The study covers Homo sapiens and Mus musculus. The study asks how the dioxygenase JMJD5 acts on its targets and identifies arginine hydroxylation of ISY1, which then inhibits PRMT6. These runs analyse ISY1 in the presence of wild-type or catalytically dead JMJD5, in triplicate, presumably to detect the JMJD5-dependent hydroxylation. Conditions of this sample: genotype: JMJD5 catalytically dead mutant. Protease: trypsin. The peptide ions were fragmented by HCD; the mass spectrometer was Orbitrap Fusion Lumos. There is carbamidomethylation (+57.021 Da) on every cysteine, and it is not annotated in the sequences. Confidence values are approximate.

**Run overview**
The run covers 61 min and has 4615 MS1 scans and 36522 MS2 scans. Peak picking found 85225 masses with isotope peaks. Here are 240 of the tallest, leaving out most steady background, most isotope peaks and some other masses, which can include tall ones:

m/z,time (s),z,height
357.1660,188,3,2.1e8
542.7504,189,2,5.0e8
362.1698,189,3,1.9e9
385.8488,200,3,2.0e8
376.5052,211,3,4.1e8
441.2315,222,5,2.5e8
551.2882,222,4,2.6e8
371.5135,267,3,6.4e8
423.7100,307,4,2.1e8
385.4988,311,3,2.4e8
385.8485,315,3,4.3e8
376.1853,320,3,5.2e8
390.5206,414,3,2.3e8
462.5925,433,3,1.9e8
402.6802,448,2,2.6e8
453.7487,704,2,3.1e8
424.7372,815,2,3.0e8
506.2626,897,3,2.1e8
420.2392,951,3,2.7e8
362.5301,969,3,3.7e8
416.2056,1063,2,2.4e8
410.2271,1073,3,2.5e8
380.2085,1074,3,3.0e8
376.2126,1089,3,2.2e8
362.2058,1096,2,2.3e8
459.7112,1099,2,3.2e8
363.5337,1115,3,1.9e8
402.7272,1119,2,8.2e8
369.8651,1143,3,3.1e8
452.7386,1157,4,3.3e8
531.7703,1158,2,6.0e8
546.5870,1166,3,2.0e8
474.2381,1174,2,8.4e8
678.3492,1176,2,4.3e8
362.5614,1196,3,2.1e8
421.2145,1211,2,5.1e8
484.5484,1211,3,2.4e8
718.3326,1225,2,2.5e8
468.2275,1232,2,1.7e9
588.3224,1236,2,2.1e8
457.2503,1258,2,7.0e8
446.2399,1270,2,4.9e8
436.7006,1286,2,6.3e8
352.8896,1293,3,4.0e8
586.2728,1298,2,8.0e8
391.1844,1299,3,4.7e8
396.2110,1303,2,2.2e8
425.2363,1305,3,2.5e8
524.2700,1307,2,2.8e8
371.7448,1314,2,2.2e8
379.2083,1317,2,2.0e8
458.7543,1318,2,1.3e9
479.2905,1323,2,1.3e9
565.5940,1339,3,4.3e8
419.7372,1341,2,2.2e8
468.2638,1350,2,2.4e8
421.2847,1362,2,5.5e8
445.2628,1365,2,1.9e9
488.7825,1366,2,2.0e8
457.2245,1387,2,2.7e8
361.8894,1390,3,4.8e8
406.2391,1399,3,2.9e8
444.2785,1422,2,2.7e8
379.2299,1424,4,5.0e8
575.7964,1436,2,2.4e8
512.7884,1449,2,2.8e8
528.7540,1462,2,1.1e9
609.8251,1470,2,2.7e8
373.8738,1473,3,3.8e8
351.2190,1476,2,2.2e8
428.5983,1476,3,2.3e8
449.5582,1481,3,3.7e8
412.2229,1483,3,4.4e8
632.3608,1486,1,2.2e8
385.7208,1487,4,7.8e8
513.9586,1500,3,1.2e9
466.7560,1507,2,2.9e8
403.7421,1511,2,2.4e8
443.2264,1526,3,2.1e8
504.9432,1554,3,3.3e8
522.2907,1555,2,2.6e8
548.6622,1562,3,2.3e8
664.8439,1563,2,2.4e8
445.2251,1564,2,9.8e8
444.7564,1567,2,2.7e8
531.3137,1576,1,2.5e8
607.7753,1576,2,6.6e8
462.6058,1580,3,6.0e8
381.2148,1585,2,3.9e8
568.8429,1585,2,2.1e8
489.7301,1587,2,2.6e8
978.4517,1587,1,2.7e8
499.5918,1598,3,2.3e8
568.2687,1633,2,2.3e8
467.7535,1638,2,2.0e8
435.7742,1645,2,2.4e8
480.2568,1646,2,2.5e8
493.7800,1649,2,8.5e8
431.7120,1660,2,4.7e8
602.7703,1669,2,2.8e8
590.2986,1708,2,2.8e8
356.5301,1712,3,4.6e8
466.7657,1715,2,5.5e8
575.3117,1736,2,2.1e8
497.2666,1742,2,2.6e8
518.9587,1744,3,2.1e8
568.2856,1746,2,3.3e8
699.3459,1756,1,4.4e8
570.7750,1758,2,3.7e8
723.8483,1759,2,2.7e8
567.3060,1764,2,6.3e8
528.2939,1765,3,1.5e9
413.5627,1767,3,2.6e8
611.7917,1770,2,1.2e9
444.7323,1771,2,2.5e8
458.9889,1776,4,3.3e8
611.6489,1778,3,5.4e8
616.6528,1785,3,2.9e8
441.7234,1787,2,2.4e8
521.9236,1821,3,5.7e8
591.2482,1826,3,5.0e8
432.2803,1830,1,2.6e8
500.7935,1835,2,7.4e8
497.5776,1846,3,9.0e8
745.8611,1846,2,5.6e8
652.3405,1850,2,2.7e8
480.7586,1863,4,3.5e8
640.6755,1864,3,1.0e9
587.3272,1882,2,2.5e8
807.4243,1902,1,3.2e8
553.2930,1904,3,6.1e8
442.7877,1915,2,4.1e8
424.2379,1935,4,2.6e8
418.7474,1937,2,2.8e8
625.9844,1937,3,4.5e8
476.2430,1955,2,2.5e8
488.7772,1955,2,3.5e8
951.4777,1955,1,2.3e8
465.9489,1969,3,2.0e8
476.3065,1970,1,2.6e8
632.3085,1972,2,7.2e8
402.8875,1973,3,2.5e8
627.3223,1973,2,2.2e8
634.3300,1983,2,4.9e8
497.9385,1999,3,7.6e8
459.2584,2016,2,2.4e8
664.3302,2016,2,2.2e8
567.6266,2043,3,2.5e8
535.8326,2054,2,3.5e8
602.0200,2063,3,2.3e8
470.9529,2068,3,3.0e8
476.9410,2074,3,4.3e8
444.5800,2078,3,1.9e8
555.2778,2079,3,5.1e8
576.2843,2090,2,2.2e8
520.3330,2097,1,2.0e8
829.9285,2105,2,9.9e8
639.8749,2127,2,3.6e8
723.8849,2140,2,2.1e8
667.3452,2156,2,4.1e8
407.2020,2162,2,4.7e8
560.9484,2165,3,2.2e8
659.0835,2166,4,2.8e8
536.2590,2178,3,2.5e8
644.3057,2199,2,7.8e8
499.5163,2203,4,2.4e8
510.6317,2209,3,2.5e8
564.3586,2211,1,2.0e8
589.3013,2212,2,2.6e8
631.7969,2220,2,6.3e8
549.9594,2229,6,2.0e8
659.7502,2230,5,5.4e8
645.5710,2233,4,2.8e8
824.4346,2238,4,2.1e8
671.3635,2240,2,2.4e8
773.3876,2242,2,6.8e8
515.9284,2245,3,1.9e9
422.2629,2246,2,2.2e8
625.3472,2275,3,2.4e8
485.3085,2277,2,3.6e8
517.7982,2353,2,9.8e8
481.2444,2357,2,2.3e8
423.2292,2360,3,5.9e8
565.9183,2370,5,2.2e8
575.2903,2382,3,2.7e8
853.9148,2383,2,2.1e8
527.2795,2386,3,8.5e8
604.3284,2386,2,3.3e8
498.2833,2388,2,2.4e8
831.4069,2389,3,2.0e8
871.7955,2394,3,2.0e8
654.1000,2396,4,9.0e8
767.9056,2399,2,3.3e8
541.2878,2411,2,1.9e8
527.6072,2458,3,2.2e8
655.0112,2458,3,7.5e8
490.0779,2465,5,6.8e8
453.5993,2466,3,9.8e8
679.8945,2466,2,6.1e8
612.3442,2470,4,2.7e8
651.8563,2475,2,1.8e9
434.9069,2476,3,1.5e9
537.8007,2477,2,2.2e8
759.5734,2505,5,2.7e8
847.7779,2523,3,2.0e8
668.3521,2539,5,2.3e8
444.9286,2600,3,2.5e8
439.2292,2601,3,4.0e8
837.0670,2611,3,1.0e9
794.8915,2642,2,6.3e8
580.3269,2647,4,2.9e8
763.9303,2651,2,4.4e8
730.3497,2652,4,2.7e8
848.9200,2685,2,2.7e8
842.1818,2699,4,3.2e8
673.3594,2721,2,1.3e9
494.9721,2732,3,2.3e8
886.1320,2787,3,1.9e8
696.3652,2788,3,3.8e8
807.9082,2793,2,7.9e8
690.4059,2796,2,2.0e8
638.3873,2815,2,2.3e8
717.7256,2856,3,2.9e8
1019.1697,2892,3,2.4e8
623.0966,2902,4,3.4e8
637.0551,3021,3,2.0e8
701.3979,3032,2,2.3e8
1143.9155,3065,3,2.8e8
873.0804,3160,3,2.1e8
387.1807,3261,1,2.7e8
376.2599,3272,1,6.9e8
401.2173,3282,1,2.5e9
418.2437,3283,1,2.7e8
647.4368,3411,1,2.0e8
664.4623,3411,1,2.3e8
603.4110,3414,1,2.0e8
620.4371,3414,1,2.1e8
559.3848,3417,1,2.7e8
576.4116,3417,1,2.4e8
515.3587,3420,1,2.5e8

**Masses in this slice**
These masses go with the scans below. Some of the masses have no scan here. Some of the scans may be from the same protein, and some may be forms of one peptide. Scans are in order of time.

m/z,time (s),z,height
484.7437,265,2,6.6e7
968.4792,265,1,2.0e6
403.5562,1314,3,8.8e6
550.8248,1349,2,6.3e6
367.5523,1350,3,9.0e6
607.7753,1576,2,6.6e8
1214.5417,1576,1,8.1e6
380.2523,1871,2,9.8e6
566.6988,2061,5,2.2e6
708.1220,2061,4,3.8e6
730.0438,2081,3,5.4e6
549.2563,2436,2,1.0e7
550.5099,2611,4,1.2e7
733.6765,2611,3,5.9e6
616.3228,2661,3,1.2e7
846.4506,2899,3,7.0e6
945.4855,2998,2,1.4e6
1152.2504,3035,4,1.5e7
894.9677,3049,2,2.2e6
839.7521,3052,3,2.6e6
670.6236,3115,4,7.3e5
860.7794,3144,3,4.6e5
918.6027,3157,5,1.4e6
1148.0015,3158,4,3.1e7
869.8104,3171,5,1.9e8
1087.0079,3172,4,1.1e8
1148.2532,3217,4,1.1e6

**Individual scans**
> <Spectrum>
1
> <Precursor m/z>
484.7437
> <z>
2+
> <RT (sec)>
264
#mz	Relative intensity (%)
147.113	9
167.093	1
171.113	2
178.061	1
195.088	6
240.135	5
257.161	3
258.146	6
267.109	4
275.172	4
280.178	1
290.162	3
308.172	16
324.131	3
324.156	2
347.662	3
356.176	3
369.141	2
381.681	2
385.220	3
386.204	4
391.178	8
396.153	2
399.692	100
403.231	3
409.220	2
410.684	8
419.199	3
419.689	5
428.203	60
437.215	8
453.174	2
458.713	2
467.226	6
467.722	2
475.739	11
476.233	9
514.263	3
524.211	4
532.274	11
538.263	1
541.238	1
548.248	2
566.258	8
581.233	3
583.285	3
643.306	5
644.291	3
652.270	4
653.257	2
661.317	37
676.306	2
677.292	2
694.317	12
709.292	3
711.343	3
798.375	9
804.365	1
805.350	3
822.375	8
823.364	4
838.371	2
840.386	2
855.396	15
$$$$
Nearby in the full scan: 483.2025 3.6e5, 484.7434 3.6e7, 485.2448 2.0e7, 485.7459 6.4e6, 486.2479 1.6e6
Fragment annotation:
- 147.113: y(1)
- 167.093: internal-GH-CO
- 171.113: b(2)
- 195.088: internal-GH
- 257.161: y(2)-H2O
- 258.146: y(2)-NH3
- 267.109: internal-HE
- 275.172: y(2)
- 280.178: a(3)
- 290.162: b(3)-H2O
- 308.172: b(3)
- 324.131: internal-GHE
- 347.662: b(6)^2
- 385.220: y(3)-H2O
- 386.204: y(3)-NH3
- 391.178: y(6)-NH3^2
- 396.153: internal-HEE
- 399.692: y(6)^2
- 403.231: y(3)
- 409.220: a(4)
- 419.689: y(7)-NH3^2
- 428.203: y(7)^2
- 437.215: b(4)
- 453.174: internal-GHEE
- 475.739: precursor-H2O^2
- 476.233: precursor-NH3^2
- 514.263: y(4)-H2O
- 524.211: internal-HEEQ
- 532.274: y(4)
- 538.263: a(5)
- 548.248: b(5)-H2O
- 566.258: b(5)
- 643.306: y(5)-H2O
- 644.291: y(5)-NH3
- 661.317: y(5)
- 676.306: b(6)-H2O
- 677.292: b(6)-NH3
- 694.317: b(6)
- 798.375: y(6)
- 804.365: b(7)-H2O
- 805.350: b(7)-NH3
- 822.375: b(7)
- 838.371: y(7)-NH3
- 855.396: y(7)
Assignment: LGHEEQQK
Chance of being right: 99%

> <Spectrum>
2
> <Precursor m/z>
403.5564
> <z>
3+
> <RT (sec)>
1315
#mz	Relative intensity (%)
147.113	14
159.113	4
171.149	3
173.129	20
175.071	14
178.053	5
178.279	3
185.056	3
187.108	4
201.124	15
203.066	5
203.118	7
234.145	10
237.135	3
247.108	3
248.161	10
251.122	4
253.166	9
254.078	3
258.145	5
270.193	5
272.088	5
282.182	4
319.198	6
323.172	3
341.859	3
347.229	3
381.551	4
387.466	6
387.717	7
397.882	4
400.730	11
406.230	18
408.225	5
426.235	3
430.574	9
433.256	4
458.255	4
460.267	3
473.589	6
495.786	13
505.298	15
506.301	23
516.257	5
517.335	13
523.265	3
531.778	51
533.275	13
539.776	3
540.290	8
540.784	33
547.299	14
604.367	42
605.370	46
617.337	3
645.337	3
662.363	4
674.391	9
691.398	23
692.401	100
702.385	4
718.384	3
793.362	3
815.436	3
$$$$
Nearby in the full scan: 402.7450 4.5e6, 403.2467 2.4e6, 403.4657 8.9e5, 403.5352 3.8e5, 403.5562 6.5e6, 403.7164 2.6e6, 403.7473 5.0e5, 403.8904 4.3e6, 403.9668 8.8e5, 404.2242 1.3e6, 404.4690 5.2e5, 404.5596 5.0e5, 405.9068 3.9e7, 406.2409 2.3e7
Fragment annotation:
- 147.113: y(1)
- 253.166: b(2)-NH3
- 270.193: b(2)
- 323.172: y(5)-NH3^2
- 397.882: precursor-NH3^3
- 400.730: b(6)^2
- 433.256: b(3)
- 523.265: b(8)-NH3^2
- 531.778: b(8)^2
- 539.776: y(8)-NH3^2
- 547.299: b(4)
- 645.337: y(5)-NH3
- 662.363: y(5)
Assignment: LRYNPRFDK
Chance of being right: 98%

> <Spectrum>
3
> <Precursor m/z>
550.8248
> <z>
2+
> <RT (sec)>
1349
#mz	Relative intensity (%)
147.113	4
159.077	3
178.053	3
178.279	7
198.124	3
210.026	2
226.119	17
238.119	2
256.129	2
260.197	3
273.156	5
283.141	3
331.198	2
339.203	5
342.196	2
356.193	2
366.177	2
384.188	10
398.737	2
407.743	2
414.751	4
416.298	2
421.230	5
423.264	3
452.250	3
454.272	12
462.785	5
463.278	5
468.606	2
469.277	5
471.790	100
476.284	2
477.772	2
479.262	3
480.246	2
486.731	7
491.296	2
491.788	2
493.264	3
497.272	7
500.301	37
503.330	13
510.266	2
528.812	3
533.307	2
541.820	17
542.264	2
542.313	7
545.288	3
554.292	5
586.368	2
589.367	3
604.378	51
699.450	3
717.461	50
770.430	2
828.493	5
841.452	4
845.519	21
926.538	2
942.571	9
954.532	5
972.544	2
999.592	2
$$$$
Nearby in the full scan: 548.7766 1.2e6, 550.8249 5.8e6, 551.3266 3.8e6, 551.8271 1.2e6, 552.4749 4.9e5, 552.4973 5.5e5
Fragment annotation:
- 147.113: y(1)
- 159.077: b(2)
- 198.124: internal-PQ-CO
- 226.119: internal-PQ
- 238.119: b(3)-H2O
- 256.129: b(3)
- 260.197: y(2)
- 283.141: internal-GPQ
- 339.203: internal-PQL
- 356.193: a(4)
- 366.177: b(4)-H2O
- 384.188: b(4)
- 414.751: y(7)-NH3^2
- 416.298: y(3)
- 421.230: b(8)^2
- 423.264: y(7)^2
- 462.785: y(8)-H2O^2
- 463.278: y(8)-NH3^2
- 469.277: a(5)
- 471.790: y(8)^2
- 477.772: b(9)^2
- 479.262: b(5)-H2O
- 480.246: b(5)-NH3
- 491.296: y(9)-H2O^2
- 491.788: y(9)-NH3^2
- 497.272: b(5)
- 500.301: y(9)^2
- 503.330: y(4)
- 541.820: precursor-H2O^2
- 542.313: precursor-NH3^2
- 586.368: y(5)-H2O
- 604.378: y(5)
- 699.450: y(6)-H2O
- 717.461: y(6)
- 828.493: y(7)-NH3
- 841.452: b(8)
- 845.519: y(7)
- 926.538: a(9)
- 942.571: y(8)
- 954.532: b(9)
- 999.592: y(9)
Assignment: TGPQLTSRIK
Chance of being right: 99%

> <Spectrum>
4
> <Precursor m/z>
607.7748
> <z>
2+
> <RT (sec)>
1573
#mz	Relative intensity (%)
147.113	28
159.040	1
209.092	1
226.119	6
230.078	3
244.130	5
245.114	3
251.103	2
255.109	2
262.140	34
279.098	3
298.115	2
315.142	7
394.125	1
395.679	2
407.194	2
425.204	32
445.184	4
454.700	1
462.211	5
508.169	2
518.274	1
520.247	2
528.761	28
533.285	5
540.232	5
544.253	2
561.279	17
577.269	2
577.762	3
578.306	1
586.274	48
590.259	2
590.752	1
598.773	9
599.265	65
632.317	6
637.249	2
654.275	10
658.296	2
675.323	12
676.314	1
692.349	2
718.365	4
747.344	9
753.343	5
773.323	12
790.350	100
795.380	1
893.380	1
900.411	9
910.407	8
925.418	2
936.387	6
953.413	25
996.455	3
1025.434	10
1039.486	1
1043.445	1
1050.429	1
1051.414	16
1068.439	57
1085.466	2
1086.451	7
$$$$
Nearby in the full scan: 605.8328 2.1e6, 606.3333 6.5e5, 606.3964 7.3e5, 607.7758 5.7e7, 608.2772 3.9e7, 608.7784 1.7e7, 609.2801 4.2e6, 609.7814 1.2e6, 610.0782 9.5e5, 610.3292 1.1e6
Fragment annotation:
- 147.113: y(1)
- 159.040: b(1)
- 230.078: internal-ND
- 244.130: y(2)-H2O
- 245.114: y(2)-NH3
- 251.103: internal-DY-CO
- 262.140: y(2)
- 279.098: internal-DY
- 298.115: b(2)-NH3
- 315.142: b(2)
- 394.125: internal-DYD
- 395.679: b(6)^2
- 407.194: y(3)-H2O
- 425.204: y(3)
- 445.184: b(3)-NH3
- 462.211: b(3)
- 508.169: internal-NDYD
- 520.247: y(8)-NH3^2
- 528.761: y(8)^2
- 533.285: a(4)
- 540.232: y(4)
- 544.253: b(4)-NH3
- 561.279: b(4)
- 598.773: precursor-H2O^2
- 599.265: precursor-NH3^2
- 637.249: y(5)-NH3
- 654.275: y(5)
- 658.296: b(5)-NH3
- 675.323: b(5)
- 753.343: y(6)
- 773.323: b(6)-NH3
- 790.350: b(6)
- 900.411: y(7)
- 925.418: a(7)
- 936.387: b(7)-NH3
- 953.413: b(7)
- 1039.486: y(8)-NH3
- 1050.429: b(8)-H2O
- 1051.414: b(8)-NH3
- 1068.439: b(8)
Assignment: [Carbamyl]-DRFVNDYDK
Chance of being right: 90%

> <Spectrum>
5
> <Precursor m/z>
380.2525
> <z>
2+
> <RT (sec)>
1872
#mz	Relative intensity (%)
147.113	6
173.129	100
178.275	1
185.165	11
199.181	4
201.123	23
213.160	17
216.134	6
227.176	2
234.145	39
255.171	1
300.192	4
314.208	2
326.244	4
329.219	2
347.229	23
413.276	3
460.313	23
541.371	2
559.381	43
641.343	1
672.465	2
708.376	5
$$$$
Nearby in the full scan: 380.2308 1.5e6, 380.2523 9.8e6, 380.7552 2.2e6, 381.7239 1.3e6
Fragment annotation:
- 147.113: y(1)
- 173.129: a(2)
- 185.165: internal-LV-CO
- 199.181: internal-LI-CO
- 201.123: b(2)
- 213.160: internal-LV
- 216.134: y(2)-H2O
- 227.176: internal-LI
- 234.145: y(2)
- 300.192: b(3)
- 314.208: internal-LIS
- 326.244: internal-LVL
- 329.219: y(3)-H2O
- 347.229: y(3)
- 413.276: b(4)
- 460.313: y(4)
- 541.371: y(5)-H2O
- 559.381: y(5)
- 672.465: y(6)
Assignment: SLVLISK
Chance of being right: 90%

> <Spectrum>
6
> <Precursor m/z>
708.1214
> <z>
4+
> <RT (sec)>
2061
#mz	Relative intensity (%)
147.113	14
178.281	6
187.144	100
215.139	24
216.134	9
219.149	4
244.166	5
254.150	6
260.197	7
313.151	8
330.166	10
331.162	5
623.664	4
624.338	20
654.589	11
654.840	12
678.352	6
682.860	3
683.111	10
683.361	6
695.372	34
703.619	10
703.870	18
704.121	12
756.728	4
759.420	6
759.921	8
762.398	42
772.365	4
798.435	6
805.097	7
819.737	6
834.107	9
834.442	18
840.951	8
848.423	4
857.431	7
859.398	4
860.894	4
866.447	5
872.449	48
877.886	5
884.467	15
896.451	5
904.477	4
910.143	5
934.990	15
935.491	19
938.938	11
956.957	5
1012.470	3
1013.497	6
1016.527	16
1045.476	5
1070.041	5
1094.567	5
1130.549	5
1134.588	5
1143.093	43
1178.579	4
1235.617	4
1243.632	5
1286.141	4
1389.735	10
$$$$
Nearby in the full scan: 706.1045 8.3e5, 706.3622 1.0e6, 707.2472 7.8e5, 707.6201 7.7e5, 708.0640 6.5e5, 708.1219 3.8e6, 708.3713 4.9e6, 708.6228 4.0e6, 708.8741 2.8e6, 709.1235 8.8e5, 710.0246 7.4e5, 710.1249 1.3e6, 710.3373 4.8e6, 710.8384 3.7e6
Fragment annotation:
- 147.113: y(1)
- 187.144: y(3)^2
- 215.139: b(2)
- 216.134: internal-SK
- 254.150: internal-PGV
- 260.197: y(2)
- 313.151: internal-DSK-H2O
- 330.166: b(3)
- 331.162: internal-DSK
- 623.664: y(15)^3
- 624.338: b(6)-H2O
- 654.589: y(22)^4
- 654.840: y(22)^4 13C
- 682.860: y(23)^4
- 683.111: y(23)^4 13C
- 683.361: y(23)^4 13C2
- 695.372: y(11)^2
- 703.619: precursor-H2O^4
- 703.870: precursor-NH3^4
- 704.121: precursor-NH3^4 13C
- 759.420: y(12)^2
- 759.921: y(12)^2 13C
- 762.398: y(19)^3
- 798.435: b(8)
- 805.097: y(20)^3
- 819.737: b(21)^3
- 834.107: y(21)^3
- 834.442: y(21)^3 13C
- 840.951: y(13)^2
- 857.431: b(22)^3
- 872.449: y(22)^3
- 884.467: y(14)^2
- 910.143: y(23)^3
- 934.990: y(15)^2
- 935.491: y(15)^2 13C
- 1016.527: y(8)
- 1094.567: y(18)^2
- 1134.588: y(19)-NH3^2
- 1143.093: y(19)^2
- 1389.735: y(11)
Assignment: TLDSKPGVYTSYKPYLNRDEEIIK
Chance of being right: 99%

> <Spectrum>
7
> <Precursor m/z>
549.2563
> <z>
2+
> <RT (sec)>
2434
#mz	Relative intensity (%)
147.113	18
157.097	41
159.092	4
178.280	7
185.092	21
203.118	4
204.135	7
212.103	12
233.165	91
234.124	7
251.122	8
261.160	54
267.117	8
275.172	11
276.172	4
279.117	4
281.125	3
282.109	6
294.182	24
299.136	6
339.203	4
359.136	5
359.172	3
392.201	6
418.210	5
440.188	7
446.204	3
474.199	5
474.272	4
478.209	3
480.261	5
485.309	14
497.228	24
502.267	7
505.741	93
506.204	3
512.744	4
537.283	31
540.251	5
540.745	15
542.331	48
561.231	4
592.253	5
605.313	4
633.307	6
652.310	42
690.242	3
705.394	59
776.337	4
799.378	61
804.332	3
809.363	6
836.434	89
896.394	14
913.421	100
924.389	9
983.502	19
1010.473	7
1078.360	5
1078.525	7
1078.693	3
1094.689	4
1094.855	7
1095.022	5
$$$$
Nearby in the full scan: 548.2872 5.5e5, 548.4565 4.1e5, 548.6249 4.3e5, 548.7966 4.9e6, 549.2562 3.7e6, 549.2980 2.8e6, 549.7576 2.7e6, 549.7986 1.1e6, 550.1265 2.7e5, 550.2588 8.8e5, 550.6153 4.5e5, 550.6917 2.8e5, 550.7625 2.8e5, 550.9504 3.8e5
Fragment annotation:
- 147.113: y(1)
- 157.097: a(2)
- 159.092: imm W
- 185.092: b(2)
- 212.103: internal-PN
- 276.172: y(2)-H2O
- 281.125: b(3)-H2O
- 282.109: b(3)-NH3
- 294.182: y(2)
- 299.136: b(3)
- 359.136: internal-DGW
- 359.172: internal-PNF
- 418.210: a(4)
- 446.204: b(4)
- 474.199: internal-PNFD
- 480.261: y(3)
- 497.228: y(8)-NH3^2
- 505.741: y(8)^2
- 506.204: internal-FDGW
- 537.283: y(4)
- 540.251: precursor-H2O^2
- 540.745: precursor-NH3^2
- 561.231: b(5)
- 652.310: y(5)
- 776.337: a(7)
- 799.378: y(6)
- 804.332: b(7)
- 896.394: y(7)-NH3
- 913.421: y(7)
- 1010.473: y(8)
Assignment: SPNFDGWFK
Chance of being right: 99%
Looks chimeric with: LFMYGPLAGK (2+, m/z 548.80): y(2) 204.135, b(2) 261.160, y(3) 275.172, b(3) 392.201, y(5) 485.309, y(6) 542.331, y(7) 705.394, y(8) 836.434, y(9) 983.502

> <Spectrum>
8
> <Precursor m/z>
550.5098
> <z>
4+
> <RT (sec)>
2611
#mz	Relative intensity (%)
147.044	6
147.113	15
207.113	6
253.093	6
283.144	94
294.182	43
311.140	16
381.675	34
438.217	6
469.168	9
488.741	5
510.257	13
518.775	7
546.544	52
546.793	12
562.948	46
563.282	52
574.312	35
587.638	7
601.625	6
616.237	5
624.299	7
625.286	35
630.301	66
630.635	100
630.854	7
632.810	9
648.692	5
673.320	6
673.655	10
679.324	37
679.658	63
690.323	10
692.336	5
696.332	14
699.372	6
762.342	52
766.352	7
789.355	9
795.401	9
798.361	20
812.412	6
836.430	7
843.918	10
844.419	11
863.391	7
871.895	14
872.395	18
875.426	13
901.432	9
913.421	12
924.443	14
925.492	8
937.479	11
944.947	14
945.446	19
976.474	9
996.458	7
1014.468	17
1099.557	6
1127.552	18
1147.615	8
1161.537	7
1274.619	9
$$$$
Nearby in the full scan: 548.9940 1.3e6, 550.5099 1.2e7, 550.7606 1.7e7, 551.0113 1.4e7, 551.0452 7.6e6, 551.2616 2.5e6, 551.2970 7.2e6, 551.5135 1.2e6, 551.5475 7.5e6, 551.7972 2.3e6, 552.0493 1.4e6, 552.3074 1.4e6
Fragment annotation:
- 147.113: y(1)
- 253.093: internal-HD
- 283.144: a(2)
- 294.182: y(2)
- 311.140: b(2)
- 381.675: y(6)^2
- 438.217: y(7)^2
- 469.168: internal-HDSE
- 488.741: y(8)^2
- 510.257: y(4)
- 562.948: y(13)^3
- 563.282: y(13)^3 13C
- 625.286: y(5)
- 630.301: y(15)^3
- 630.635: y(15)^3 13C
- 679.324: y(16)^3
- 679.658: y(16)^3 13C
- 692.336: y(11)^2
- 762.342: y(6)
- 798.361: b(6)-H2O
- 843.918: y(13)^2
- 844.419: y(13)^2 13C
- 875.426: y(7)
- 901.432: y(14)^2
- 913.421: b(7)
- 944.947: y(15)^2
- 945.446: y(15)^2 13C
- 976.474: y(8)
Assignment: YFSDFRPYFTIHDSEFK
Chance of being right: 99%
Looks chimeric with: QEVREAVELPLTHFELYK (4+, m/z 551.05): y(5) 699.372, y(6) 836.430, y(7) 937.479, y(9) 1147.615

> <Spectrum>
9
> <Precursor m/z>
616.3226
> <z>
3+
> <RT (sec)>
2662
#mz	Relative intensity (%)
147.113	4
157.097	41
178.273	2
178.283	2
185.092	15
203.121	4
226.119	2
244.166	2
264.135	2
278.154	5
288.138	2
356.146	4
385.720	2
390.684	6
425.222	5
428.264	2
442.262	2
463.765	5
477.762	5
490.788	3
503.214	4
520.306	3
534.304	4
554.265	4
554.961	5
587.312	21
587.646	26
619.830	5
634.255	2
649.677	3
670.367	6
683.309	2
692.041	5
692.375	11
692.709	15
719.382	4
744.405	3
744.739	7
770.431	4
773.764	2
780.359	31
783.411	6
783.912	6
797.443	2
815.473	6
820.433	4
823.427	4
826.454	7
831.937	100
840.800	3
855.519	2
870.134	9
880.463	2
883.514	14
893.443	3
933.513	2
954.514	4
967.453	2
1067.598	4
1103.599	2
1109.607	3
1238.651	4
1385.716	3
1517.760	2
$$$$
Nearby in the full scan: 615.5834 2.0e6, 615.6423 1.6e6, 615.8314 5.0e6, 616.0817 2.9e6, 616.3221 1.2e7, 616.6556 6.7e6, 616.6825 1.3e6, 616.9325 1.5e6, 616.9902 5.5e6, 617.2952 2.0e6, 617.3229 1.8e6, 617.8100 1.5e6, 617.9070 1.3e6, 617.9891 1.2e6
Fragment annotation:
- 147.113: y(1)
- 157.097: a(2)
- 185.092: b(2)
- 226.119: internal-PQ
- 264.135: b(3)-H2O
- 278.154: y(2)
- 356.146: internal-PEE
- 390.684: y(6)^2
- 425.222: y(3)
- 477.762: b(8)^2
- 503.214: internal-PEEF
- 534.304: b(9)^2
- 554.265: y(4)
- 554.961: y(13)^3
- 587.312: y(14)^3
- 587.646: y(14)^3 13C
- 634.255: internal-PEEFM
- 683.309: y(5)
- 719.382: y(11)^2
- 770.431: internal-PQLRQF
- 780.359: y(6)
- 783.411: y(12)^2
- 783.912: y(12)^2 13C
- 823.427: y(13)-NH3^2
- 831.937: y(13)^2
- 880.463: y(14)^2
- 893.443: y(7)
- 954.514: b(8)
- 1067.598: b(9)
Assignment: SPPQLRQFLPEEFMK
Chance of being right: 99%

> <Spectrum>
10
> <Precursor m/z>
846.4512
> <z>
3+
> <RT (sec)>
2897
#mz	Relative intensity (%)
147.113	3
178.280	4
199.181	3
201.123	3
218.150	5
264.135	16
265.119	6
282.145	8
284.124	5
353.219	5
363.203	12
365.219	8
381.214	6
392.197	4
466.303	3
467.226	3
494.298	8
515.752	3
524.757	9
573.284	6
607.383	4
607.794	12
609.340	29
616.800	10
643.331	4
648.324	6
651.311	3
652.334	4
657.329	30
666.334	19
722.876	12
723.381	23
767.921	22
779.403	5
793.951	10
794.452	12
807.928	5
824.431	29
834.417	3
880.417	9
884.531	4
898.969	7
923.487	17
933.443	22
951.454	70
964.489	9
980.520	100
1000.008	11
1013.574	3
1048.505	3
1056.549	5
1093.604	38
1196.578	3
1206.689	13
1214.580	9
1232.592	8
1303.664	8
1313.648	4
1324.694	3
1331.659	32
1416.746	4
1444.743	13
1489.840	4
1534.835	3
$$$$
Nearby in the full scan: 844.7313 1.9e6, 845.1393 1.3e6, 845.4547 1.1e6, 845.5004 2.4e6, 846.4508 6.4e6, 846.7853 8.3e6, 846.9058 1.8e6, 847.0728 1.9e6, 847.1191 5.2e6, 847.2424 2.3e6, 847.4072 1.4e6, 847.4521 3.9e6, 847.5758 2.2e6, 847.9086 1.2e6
Fragment annotation:
- 147.113: y(1)
- 201.123: y(2)-NH3
- 218.150: y(2)
- 264.135: internal-PPS-H2O
- 265.119: a(2)
- 282.145: internal-PPS
- 365.219: y(3)
- 381.214: internal-PPSV
- 392.197: internal-PFF
- 467.226: b(8)-H2O^2
- 494.298: internal-PPSVI
- 515.752: b(9)-H2O^2
- 524.757: b(9)^2
- 573.284: b(10)^2
- 607.383: internal-PPSVIL
- 607.794: b(11)-H2O^2
- 609.340: y(5)
- 616.800: b(11)^2
- 651.311: b(5)
- 657.329: b(12)-H2O^2
- 666.334: b(12)^2
- 722.876: b(13)^2
- 723.381: y(6)
- 793.951: y(15)^2
- 794.452: y(15)^2 13C
- 807.928: b(15)^2
- 824.431: y(7)
- 880.417: b(7)
- 933.443: b(8)-H2O
- 951.454: b(8)
- 980.520: y(9)
- 1048.505: b(9)
- 1093.604: y(10)
- 1206.689: y(11)
- 1214.580: b(11)-H2O
- 1232.592: b(11)
- 1303.664: a(12)
- 1313.648: b(12)-H2O
- 1331.659: b(12)
- 1416.746: a(13)
- 1444.743: b(13)
- 1489.840: y(14)
Assignment: EYTTRTQAPPSVILGVTNPFFAK
Chance of being right: 99%

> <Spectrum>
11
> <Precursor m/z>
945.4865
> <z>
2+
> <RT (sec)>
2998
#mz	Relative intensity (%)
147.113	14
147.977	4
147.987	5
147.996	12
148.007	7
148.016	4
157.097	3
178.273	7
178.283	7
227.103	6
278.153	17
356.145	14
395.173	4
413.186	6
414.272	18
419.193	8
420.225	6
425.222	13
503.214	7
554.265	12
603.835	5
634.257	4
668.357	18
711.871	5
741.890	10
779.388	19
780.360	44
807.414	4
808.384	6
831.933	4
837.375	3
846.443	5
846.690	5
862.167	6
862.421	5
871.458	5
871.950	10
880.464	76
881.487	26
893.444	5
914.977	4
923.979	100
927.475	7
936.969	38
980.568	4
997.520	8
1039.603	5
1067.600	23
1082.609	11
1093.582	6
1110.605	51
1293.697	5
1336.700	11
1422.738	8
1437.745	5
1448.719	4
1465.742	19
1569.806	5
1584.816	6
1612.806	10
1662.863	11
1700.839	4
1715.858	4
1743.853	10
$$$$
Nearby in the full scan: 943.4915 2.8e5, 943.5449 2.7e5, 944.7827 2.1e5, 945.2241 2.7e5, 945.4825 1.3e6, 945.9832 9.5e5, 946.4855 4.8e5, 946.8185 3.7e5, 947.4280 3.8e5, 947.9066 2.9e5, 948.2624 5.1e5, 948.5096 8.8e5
Relative to scan 9, this peptide measures about 43.01 Da heavier. Shared peaks include that scan's y(1), y(2), y(3), y(4), y(6), y(7), y(13)^2 and y(14)^2. Moved by the same mass: that scan's b(8) to 997.520, b(9) to 1110.605.
Fragment annotation:
- 147.113: y(1)
- 227.103: internal-PE
- 278.153: y(2)
- 356.145: internal-PEE
- 425.222: y(3)
- 503.214: internal-PEEF
- 554.265: y(4)
- 634.257: internal-PEEFM
- 780.360: y(6)
- 831.933: y(13)^2
- 871.458: y(14)-H2O^2
- 871.950: y(14)-NH3^2
- 880.464: y(14)^2
- 893.444: y(7)
- 936.969: precursor-NH3^2
- 997.520: b(8)
- 1082.609: a(9)
- 1093.582: b(9)-NH3
- 1110.605: b(9)
- 1336.700: b(11)
- 1437.745: y(11)
- 1448.719: b(12)-NH3
- 1465.742: b(12)
- 1584.816: a(13)
- 1612.806: b(13)
- 1662.863: y(13)
- 1715.858: a(14)
- 1743.853: b(14)
Assignment: [Carbamyl]-SPPQLRQFLPEEFMK
Chance of being right: 85%

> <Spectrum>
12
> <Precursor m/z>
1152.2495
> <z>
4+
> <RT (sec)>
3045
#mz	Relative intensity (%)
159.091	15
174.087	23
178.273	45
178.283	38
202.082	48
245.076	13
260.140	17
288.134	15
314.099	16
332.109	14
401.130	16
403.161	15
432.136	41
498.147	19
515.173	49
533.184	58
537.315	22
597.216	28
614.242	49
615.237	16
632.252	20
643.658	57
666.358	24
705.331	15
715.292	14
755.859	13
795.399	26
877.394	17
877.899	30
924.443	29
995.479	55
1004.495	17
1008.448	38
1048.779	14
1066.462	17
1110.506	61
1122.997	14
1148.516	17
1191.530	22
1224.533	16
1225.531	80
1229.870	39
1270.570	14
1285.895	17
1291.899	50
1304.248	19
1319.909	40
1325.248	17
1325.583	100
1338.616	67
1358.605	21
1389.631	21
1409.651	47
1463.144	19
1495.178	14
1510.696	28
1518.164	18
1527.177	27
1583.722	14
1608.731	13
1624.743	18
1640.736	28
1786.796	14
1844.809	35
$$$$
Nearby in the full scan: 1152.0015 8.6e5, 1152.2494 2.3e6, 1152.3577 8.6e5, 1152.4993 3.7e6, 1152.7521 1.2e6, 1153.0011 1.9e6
Fragment annotation:
- 159.091: imm W
- 174.087: a(2)
- 202.082: b(2)
- 245.076: internal-DE
- 260.140: internal-TW-CO
- 288.134: internal-TW
- 314.099: internal-DDT-H2O
- 332.109: internal-DDT
- 403.161: internal-TWD
- 432.136: b(4)
- 515.173: b(5)-H2O
- 533.184: b(5)
- 537.315: y(4)
- 614.242: b(6)-H2O
- 632.252: b(6)
- 666.358: y(5)
- 705.331: y(12)^2
- 715.292: b(7)-H2O
- 755.859: y(13)^2
- 795.399: y(6)
- 877.394: y(15)^2
- 877.899: y(15)^2 13C
- 924.443: y(7)
- 995.479: y(8)
- 1008.448: y(17)^2
- 1110.506: y(9)
- 1148.516: y(28)^3
- 1191.530: y(29)^3
- 1225.531: y(10)
- 1229.870: y(30)^3
- 1291.899: y(31)^3
- 1325.583: y(32)^3
- 1338.616: y(11)
- 1358.605: y(33)^3
- 1389.631: y(23)^2
- 1409.651: y(12)
- 1463.144: y(24)^2
- 1495.178: y(25)-CH4SO^2
- 1510.696: y(13)
- 1518.164: y(25)-H2O^2
- 1527.177: y(25)^2
- 1583.722: y(26)^2
- 1608.731: y(27)-CH4SO^2
- 1624.743: y(14)
- 1640.736: y(27)^2
- 1786.796: y(29)^2
Assignment: NSDDTVTWDEYNIQM[Oxidation]YDR[Deamidated]VIDFDENTALDDAEEESFRK
Chance of being right: 55%
Other possibilities: NSDDTVTWDEYNIQM[Oxidation]YDRVIDFDEN[Deamidated]TALDDAEEESFRK (20%)
These differ only in where the modification sits.

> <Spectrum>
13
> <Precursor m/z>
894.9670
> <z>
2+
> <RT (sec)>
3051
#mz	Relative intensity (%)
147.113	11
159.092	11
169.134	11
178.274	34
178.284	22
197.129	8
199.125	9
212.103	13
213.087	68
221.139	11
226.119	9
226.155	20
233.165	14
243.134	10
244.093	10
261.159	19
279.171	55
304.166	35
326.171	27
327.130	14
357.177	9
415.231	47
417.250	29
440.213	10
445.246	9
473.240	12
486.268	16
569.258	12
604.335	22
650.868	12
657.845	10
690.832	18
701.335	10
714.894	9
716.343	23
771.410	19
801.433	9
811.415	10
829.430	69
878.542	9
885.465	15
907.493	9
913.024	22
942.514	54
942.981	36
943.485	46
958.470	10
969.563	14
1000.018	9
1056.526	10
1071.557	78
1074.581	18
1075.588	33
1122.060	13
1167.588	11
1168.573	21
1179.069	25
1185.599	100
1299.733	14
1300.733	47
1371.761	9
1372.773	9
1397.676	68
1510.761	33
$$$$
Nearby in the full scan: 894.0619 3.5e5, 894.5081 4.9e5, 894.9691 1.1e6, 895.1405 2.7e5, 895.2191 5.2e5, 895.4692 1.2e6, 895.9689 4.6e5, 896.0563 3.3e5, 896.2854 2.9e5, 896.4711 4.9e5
Fragment annotation:
- 212.103: internal-NP
- 213.087: internal-PD
- 243.134: internal-EI
- 244.093: internal-EN
- 261.159: y(2)-H2O
- 279.171: y(2)
- 326.171: internal-PDL
- 327.130: internal-NPD
- 357.177: internal-LEN
- 440.213: internal-NPDL
- 473.240: internal-PDLF
- 604.335: y(5)
- 690.832: b(12)-NH3^2
- 716.343: b(6)
- 801.433: a(7)
- 811.415: b(7)-H2O
- 829.430: b(7)
- 942.514: b(8)
- 943.485: y(8)-NH3
- 1071.557: b(9)
- 1167.588: b(10)-H2O
- 1168.573: b(10)-NH3
- 1185.599: b(10)
- 1397.676: b(12)
- 1510.761: b(13)
Assignment: KLSEEEILENPDLFL
Chance of being right: 99%

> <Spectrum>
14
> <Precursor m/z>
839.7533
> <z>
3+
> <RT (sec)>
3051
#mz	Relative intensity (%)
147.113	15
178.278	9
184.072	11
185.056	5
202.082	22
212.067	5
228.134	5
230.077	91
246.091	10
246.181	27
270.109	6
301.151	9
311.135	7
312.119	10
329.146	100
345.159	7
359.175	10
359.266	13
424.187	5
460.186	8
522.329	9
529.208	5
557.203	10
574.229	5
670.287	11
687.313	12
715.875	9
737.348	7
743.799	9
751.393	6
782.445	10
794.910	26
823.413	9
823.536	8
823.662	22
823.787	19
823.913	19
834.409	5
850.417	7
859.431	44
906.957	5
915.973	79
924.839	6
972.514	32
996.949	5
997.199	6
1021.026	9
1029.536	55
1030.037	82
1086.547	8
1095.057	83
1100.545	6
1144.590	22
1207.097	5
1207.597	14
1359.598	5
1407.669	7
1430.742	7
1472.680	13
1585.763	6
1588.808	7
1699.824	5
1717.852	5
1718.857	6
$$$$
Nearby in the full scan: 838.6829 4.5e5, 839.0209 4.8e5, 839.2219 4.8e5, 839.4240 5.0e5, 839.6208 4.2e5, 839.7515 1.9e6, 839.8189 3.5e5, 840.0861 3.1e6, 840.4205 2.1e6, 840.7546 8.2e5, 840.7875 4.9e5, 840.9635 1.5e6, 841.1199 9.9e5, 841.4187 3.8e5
Fragment annotation:
- 147.113: y(1)
- 202.082: a(2)
- 212.067: b(2)-H2O
- 228.134: internal-NL
- 230.077: b(2)
- 246.091: internal-MN
- 246.181: y(2)
- 301.151: a(3)
- 311.135: b(3)-H2O
- 312.119: b(3)-NH3
- 329.146: b(3)
- 345.159: internal-VMN
- 359.175: internal-MNL
- 359.266: y(3)
- 424.187: internal-PYY
- 460.186: b(4)
- 522.329: y(4)
- 557.203: b(5)-NH3
- 574.229: b(5)
- 670.287: b(6)-NH3
- 687.313: b(6)
- 715.875: y(12)^2
- 751.393: y(13)^2
- 782.445: y(6)
- 794.910: y(14)^2
- 859.431: y(15)^2
- 915.973: y(16)^2
- 972.514: y(17)^2
- 1021.026: y(18)-NH3^2
- 1029.536: y(18)^2
- 1030.037: y(18)^2 13C
- 1086.547: y(19)-NH3^2
- 1095.057: y(19)^2
- 1144.590: y(20)^2
- 1430.742: y(12)
- 1588.808: y(14)
- 1717.852: y(15)
- 1718.857: y(15) 13C
Assignment: NDVMNLLESAGFSRSNPYYIVK
Chance of being right: 99%

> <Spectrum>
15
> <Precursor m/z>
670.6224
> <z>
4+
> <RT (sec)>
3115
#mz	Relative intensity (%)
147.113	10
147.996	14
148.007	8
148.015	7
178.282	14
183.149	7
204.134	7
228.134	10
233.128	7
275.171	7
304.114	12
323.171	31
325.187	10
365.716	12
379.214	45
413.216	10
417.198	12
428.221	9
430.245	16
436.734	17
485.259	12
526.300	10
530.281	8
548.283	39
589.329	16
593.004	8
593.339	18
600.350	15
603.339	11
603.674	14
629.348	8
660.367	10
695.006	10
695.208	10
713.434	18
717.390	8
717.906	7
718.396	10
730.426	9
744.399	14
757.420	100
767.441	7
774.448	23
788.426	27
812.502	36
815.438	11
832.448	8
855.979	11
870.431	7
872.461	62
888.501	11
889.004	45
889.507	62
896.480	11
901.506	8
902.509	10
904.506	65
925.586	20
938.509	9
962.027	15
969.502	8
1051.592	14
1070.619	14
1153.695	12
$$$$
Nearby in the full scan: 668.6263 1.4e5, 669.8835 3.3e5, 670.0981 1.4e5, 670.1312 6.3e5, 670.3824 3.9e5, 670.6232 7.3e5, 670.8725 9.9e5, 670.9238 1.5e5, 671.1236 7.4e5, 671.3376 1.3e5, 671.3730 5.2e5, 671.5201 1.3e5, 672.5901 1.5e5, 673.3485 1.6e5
Fragment annotation:
- 147.113: y(1)
- 204.134: y(2)
- 228.134: internal-LN
- 275.171: y(3)
- 323.171: b(5)^2
- 325.187: internal-PLN
- 379.214: y(8)^2
- 428.221: b(7)-NH3^2
- 436.734: b(7)^2
- 485.259: b(8)^2
- 548.283: b(4)
- 589.329: y(6)
- 603.339: y(17)^3
- 603.674: y(17)^3 13C
- 660.367: y(7)
- 717.906: y(14)^2
- 757.420: y(8)
- 774.448: y(15)^2
- 855.979: y(16)^2
- 872.461: b(7)
- 896.480: b(15)-H2O^2
- 904.506: y(17)^2
- 962.027: b(16)^2
- 1070.619: y(11)
Assignment: DYRIPLNPYLNLHSLLPASNLAGK
Chance of being right: 99%
Looks chimeric with: TSDLIVLGLPWK (2+, m/z 671.39): b(3) 304.114, b(4) 417.198, y(3) 430.245, b(5) 530.281, y(5) 600.350, b(6) 629.348, y(6) 713.434, y(7) 812.502, y(8) 925.586, y(10) 1153.695

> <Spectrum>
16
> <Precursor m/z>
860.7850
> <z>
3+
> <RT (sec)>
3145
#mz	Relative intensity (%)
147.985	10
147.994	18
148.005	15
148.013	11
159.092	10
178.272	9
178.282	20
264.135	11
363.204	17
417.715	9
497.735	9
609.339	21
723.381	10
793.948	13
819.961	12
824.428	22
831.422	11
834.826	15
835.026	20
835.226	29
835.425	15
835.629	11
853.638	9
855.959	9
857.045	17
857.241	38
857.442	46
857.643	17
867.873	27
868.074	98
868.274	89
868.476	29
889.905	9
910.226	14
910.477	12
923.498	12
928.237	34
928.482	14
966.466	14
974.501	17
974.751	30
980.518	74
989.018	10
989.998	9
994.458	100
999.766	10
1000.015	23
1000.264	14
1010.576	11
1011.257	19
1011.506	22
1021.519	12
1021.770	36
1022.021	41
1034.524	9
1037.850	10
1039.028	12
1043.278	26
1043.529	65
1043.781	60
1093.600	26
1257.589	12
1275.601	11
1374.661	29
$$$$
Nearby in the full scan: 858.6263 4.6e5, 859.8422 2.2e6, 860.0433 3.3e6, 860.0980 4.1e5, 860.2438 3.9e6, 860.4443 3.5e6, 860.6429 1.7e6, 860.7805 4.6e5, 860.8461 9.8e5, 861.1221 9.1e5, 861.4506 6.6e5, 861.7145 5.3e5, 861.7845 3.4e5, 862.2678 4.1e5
Fragment annotation: none
Assignment: none found

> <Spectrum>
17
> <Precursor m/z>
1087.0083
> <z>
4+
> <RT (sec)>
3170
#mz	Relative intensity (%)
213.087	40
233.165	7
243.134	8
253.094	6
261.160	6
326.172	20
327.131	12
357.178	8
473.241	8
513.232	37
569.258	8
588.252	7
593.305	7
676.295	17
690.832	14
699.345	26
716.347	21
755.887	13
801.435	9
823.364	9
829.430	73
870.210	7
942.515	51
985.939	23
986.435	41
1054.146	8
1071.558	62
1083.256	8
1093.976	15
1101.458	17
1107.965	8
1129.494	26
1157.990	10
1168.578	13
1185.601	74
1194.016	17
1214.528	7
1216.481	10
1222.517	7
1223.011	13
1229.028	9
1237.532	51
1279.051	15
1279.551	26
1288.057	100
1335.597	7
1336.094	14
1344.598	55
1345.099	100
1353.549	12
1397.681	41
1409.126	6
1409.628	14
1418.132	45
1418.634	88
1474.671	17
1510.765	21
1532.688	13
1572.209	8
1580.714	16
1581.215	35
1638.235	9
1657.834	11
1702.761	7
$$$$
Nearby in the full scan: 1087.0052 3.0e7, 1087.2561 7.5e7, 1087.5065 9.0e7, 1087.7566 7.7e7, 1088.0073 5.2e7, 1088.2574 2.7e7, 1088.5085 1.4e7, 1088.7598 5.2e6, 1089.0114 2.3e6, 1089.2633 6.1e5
Relative to scan 13, this peptide measures about 2556.08 Da heavier. The peaks in common include that scan's b(6), b(7), b(8), b(9), b(10), b(12) and b(13).
Fragment annotation:
- 213.087: internal-PD
- 233.165: internal-LF-CO
- 243.134: y(2)-H2O
- 253.094: internal-HD
- 261.160: internal-LF
- 326.172: internal-PDL
- 327.131: internal-NPD
- 357.178: internal-LEN
- 473.241: internal-PDLF
- 513.232: y(4)
- 593.305: b(10)^2
- 676.295: y(5)
- 690.832: b(12)-NH3^2
- 699.345: b(12)^2
- 716.347: b(6)
- 755.887: b(13)^2
- 801.435: a(7)
- 823.364: y(6)
- 829.430: b(7)
- 942.515: b(8)
- 985.939: y(15)^2
- 986.435: y(7)
- 1054.146: y(26)^3
- 1071.558: b(9)
- 1093.976: y(17)^2
- 1101.458: y(8)
- 1129.494: y(18)^2
- 1168.578: b(10)-NH3
- 1185.601: b(10)
- 1194.016: y(19)^2
- 1216.481: y(9)
- 1229.028: y(20)-NH3^2
- 1237.532: y(20)^2
- 1279.051: y(21)-H2O^2
- 1279.551: y(21)-NH3^2
- 1288.057: y(21)^2
- 1335.597: y(22)-H2O^2
- 1336.094: y(22)-NH3^2
- 1344.598: y(22)^2
- 1345.099: y(22)^2 13C
- 1353.549: y(10)
- 1397.681: b(12)
- 1409.126: y(23)-H2O^2
- 1409.628: y(23)-NH3^2
- 1418.132: y(23)^2
- 1418.634: y(23)^2 13C
- 1474.671: y(24)^2
- 1510.765: b(13)
- 1572.209: y(26)-NH3^2
- 1580.714: y(26)^2
- 1581.215: y(26)^2 13C
- 1657.834: b(14)
Assignment: KLSEEEILENPDLFLTSEATDYGRQLHDDYFYHDEL
Chance of being right: 99%

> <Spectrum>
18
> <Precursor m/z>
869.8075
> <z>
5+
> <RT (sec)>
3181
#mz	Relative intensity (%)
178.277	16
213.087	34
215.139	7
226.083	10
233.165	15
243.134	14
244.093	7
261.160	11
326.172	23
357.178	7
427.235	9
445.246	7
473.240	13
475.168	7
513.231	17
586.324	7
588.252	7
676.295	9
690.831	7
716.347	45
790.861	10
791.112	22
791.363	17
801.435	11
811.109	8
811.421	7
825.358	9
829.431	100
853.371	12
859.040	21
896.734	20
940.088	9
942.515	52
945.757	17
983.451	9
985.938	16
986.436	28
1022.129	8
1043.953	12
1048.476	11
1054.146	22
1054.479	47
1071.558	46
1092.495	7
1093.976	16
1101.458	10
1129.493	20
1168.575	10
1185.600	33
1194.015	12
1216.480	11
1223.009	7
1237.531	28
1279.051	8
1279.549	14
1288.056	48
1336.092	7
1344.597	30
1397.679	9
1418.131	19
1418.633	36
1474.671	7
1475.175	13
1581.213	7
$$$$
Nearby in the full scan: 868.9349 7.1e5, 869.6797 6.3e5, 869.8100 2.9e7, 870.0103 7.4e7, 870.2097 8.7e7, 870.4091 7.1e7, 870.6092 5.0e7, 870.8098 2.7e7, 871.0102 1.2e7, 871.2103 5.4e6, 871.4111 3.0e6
The same neutral mass as scan 17, in a different charge state and at about the same time. Recurring here: that scan's y(18)^2, y(19)^2, y(20)^2, y(21)^2, y(22)^2, y(23)^2, y(24)^2 and y(26)^3.
Fragment annotation:
- 213.087: internal-PD
- 215.139: internal-LT
- 226.083: internal-EN-H2O
- 233.165: internal-LF-CO
- 243.134: y(2)-H2O
- 244.093: internal-EN
- 261.160: internal-LF
- 326.172: internal-PDL
- 357.178: internal-LEN
- 473.240: internal-PDLF
- 475.168: internal-SEEE
- 513.231: y(4)
- 586.324: internal-PDLFL
- 676.295: y(5)
- 690.831: b(12)-NH3^2
- 716.347: b(6)
- 801.435: a(7)
- 811.421: b(7)-H2O
- 825.358: y(20)^3
- 829.431: b(7)
- 859.040: y(21)^3
- 896.734: y(22)^3
- 942.515: b(8)
- 945.757: y(23)^3
- 983.451: y(24)^3
- 985.938: y(15)^2
- 986.436: y(15)^2 13C
- 1054.146: y(26)^3
- 1054.479: y(26)^3 13C
- 1071.558: b(9)
- 1093.976: y(17)^2
- 1101.458: y(8)
- 1129.493: y(18)^2
- 1168.575: b(10)-NH3
- 1185.600: b(10)
- 1194.015: y(19)^2
- 1216.480: y(9)
- 1237.531: y(20)^2
- 1279.051: y(21)-H2O^2
- 1279.549: y(21)-NH3^2
- 1288.056: y(21)^2
- 1336.092: y(22)-NH3^2
- 1344.597: y(22)^2
- 1397.679: b(12)
- 1418.131: y(23)^2
- 1418.633: y(23)^2 13C
- 1474.671: y(24)^2
- 1475.175: y(24)^2 13C
Assignment: KLSEEEILENPDLFLTSEATDYGRQLHDDYFYHDEL
Chance of being right: 99%

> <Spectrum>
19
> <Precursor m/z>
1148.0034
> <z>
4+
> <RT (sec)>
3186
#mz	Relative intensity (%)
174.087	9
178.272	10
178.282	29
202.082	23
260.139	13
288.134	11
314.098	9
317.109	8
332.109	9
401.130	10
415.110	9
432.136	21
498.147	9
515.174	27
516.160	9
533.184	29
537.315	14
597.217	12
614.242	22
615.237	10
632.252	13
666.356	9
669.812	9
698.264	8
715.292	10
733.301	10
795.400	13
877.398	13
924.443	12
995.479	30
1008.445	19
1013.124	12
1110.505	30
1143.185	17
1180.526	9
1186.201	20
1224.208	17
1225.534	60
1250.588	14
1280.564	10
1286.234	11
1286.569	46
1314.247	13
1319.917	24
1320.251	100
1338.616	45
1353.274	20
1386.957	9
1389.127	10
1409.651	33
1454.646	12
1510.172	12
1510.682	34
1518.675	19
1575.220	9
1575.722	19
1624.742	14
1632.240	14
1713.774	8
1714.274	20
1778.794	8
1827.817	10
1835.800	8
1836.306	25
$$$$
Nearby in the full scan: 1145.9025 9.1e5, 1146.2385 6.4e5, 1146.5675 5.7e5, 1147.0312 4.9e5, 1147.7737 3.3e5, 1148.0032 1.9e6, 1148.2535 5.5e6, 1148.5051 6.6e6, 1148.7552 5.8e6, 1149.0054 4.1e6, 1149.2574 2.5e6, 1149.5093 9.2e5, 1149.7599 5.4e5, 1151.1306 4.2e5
Fragment annotation:
- 174.087: a(2)
- 202.082: b(2)
- 260.139: internal-TW-CO
- 288.134: internal-TW
- 314.098: internal-DDT-H2O
- 317.109: b(3)
- 332.109: internal-DDT
- 415.110: b(4)-NH3
- 432.136: b(4)
- 515.174: b(5)-H2O
- 516.160: b(5)-NH3
- 533.184: b(5)
- 537.315: y(4)
- 614.242: b(6)-H2O
- 632.252: b(6)
- 666.356: y(5)
- 669.812: y(11)^2
- 715.292: b(7)-H2O
- 733.301: b(7)
- 795.400: y(6)
- 877.398: y(15)^2
- 924.443: y(7)
- 995.479: y(8)
- 1008.445: y(17)^2
- 1110.505: y(9)
- 1224.208: y(30)^3
- 1225.534: y(10)
- 1286.234: y(31)^3
- 1286.569: y(31)^3 13C
- 1319.917: y(32)^3
- 1320.251: y(32)^3 13C
- 1338.616: y(11)
- 1389.127: y(23)^2
- 1409.651: y(12)
- 1454.646: y(24)^2
- 1510.172: y(25)-NH3^2
- 1510.682: y(25)-NH3^2 13C
- 1518.675: y(25)^2
- 1575.220: y(26)^2
- 1575.722: y(26)^2 13C
- 1624.742: y(14)
- 1632.240: y(27)^2
- 1713.774: y(28)^2
- 1714.274: y(28)^2 13C
- 1835.800: y(30)^2
- 1836.306: y(30)^2 13C
Assignment: NSDDTVTWDEYNIQMYDRVIDFDENTALDDAEEESFRK
Chance of being right: 99%

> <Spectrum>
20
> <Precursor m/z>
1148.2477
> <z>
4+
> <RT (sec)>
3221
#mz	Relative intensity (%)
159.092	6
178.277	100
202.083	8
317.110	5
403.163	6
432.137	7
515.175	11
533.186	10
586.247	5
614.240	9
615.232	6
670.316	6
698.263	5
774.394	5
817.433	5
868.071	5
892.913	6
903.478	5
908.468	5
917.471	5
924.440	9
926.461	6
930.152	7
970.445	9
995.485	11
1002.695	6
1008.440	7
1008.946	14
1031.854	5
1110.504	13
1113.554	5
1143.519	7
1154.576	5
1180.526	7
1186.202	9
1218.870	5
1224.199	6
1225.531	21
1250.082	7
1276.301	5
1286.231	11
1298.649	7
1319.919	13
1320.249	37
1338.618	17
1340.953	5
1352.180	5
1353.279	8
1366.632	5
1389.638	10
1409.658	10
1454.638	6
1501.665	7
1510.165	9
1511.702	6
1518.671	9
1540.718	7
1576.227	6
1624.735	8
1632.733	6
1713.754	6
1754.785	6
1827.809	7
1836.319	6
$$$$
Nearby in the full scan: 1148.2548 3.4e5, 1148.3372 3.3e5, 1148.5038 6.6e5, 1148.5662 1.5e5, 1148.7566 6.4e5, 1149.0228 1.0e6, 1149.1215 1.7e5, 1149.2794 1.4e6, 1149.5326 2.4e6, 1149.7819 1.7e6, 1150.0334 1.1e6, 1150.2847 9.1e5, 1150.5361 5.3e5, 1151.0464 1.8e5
Compared with scan 19, the neutral mass is about 0.98 Da heavier. The peaks in common include that scan's y(9), y(10), y(11), y(12), y(14), y(17)^2, y(24)^2 and y(25)^2. Shifted by that mass, divided by the ion's charge: that scan's y(27)^2 to 1632.733, y(30)^2 to 1836.319, y(32)^3 to 1320.249.
Fragment annotation:
- 159.092: imm W
- 202.083: b(2)
- 317.110: b(3)
- 403.163: internal-TWD
- 432.137: b(4)
- 515.175: b(5)-H2O
- 533.186: b(5)
- 614.240: b(6)-H2O
- 615.232: b(6)-NH3
- 924.440: y(7)
- 995.485: y(8)
- 1008.440: y(17)^2
- 1008.946: y(17)^2 13C
- 1110.504: y(9)
- 1186.202: y(29)^3
- 1225.531: y(10)
- 1250.082: y(21)^2
- 1320.249: y(32)^3
- 1338.618: y(11)
- 1353.279: y(33)^3
- 1409.658: y(12)
- 1454.638: y(24)^2
- 1510.165: y(25)-NH3^2
- 1518.671: y(25)^2
- 1624.735: y(14)
- 1632.733: y(27)^2
- 1827.809: y(30)-NH3^2
- 1836.319: y(30)^2
Assignment: NSDDTVTWDEYN[Deamidated]IQMYDRVIDFDENTALDDAEEESFRK
Chance of being right: 75%
Other possibilities: NSDDTVTWDEYNIQMYDRVIDFDEN[Deamidated]TALDDAEEESFRK (10%)
These differ only in where the modification sits.

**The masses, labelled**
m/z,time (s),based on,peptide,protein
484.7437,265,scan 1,LGHEEQQK,RCN2
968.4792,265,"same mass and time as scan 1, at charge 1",LGHEEQQK,RCN2
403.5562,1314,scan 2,LRYNPRFDK,SMC3
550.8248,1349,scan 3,TGPQLTSRIK,DENND6A
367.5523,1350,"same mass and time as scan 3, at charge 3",TGPQLTSRIK,DENND6A
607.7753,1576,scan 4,[Carbamyl]-DRFVNDYDK,RCN2
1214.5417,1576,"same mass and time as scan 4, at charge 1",[Carbamyl]-DRFVNDYDK,RCN2
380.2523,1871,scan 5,SLVLISK,DENND6A (or a close relative)
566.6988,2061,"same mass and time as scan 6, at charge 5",TLDSKPGVYTSYKPYLNRDEEIIK,DENND6A
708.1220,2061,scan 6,TLDSKPGVYTSYKPYLNRDEEIIK,DENND6A
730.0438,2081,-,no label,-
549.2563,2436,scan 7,SPNFDGWFK,DENND6A
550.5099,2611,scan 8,YFSDFRPYFTIHDSEFK,DENND6A
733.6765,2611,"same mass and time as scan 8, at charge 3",YFSDFRPYFTIHDSEFK,DENND6A
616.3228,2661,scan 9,SPPQLRQFLPEEFMK,DENND6A
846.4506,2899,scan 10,EYTTRTQAPPSVILGVTNPFFAK,DENND6A
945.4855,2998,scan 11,[Carbamyl]-SPPQLRQFLPEEFMK,DENND6A
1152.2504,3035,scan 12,NSDDTVTWDEYNIQM[Oxidation]YDR[Deamidated]VIDFDENTALDDAEEESFRK (uncertain),"RCN2, if the peptide is right"
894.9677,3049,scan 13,KLSEEEILENPDLFL,RCN2
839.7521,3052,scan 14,NDVMNLLESAGFSRSNPYYIVK,SMC3
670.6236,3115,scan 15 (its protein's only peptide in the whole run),DYRIPLNPYLNLHSLLPASNLAGK,RAVER1 (rests on one peptide)
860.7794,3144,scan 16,no label,-
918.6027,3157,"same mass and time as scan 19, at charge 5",NSDDTVTWDEYNIQMYDRVIDFDENTALDDAEEESFRK,RCN2
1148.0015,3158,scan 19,NSDDTVTWDEYNIQMYDRVIDFDENTALDDAEEESFRK,RCN2
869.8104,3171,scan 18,KLSEEEILENPDLFLTSEATDYGRQLHDDYFYHDEL,RCN2
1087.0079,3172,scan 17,KLSEEEILENPDLFLTSEATDYGRQLHDDYFYHDEL,RCN2
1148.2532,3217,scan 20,NSDDTVTWDEYN[Deamidated]IQMYDRVIDFDENTALDDAEEESFRK (site uncertain),RCN2

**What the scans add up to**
- Scans 1, 4, 13, 17, 18, 19 and 20: 5 peptides of Reticulocalbin-2 (RCN2, Q14257). These scans cover residues 57-64, 112-149, 233-241 and 282-317 of its 317 residues. Scan 12 may belong here too.
- Scans 2 and 14: 2 peptides of Structural maintenance of chromosomes protein 3 (SMC3, Q9UQE7). These scans cover residues 119-140 and 613-621 of its 1217 residues.
- Scans 3, 5, 6, 7, 8, 9, 10 and 11: 7 peptides of Protein DENND6A (DENND6A, Q8IWF6). These scans cover residues 172-178, 321-360, 394-417, 470-484, 489-498 and 511-519 of its 608 residues. 1 of the peptides could also come from a close relative.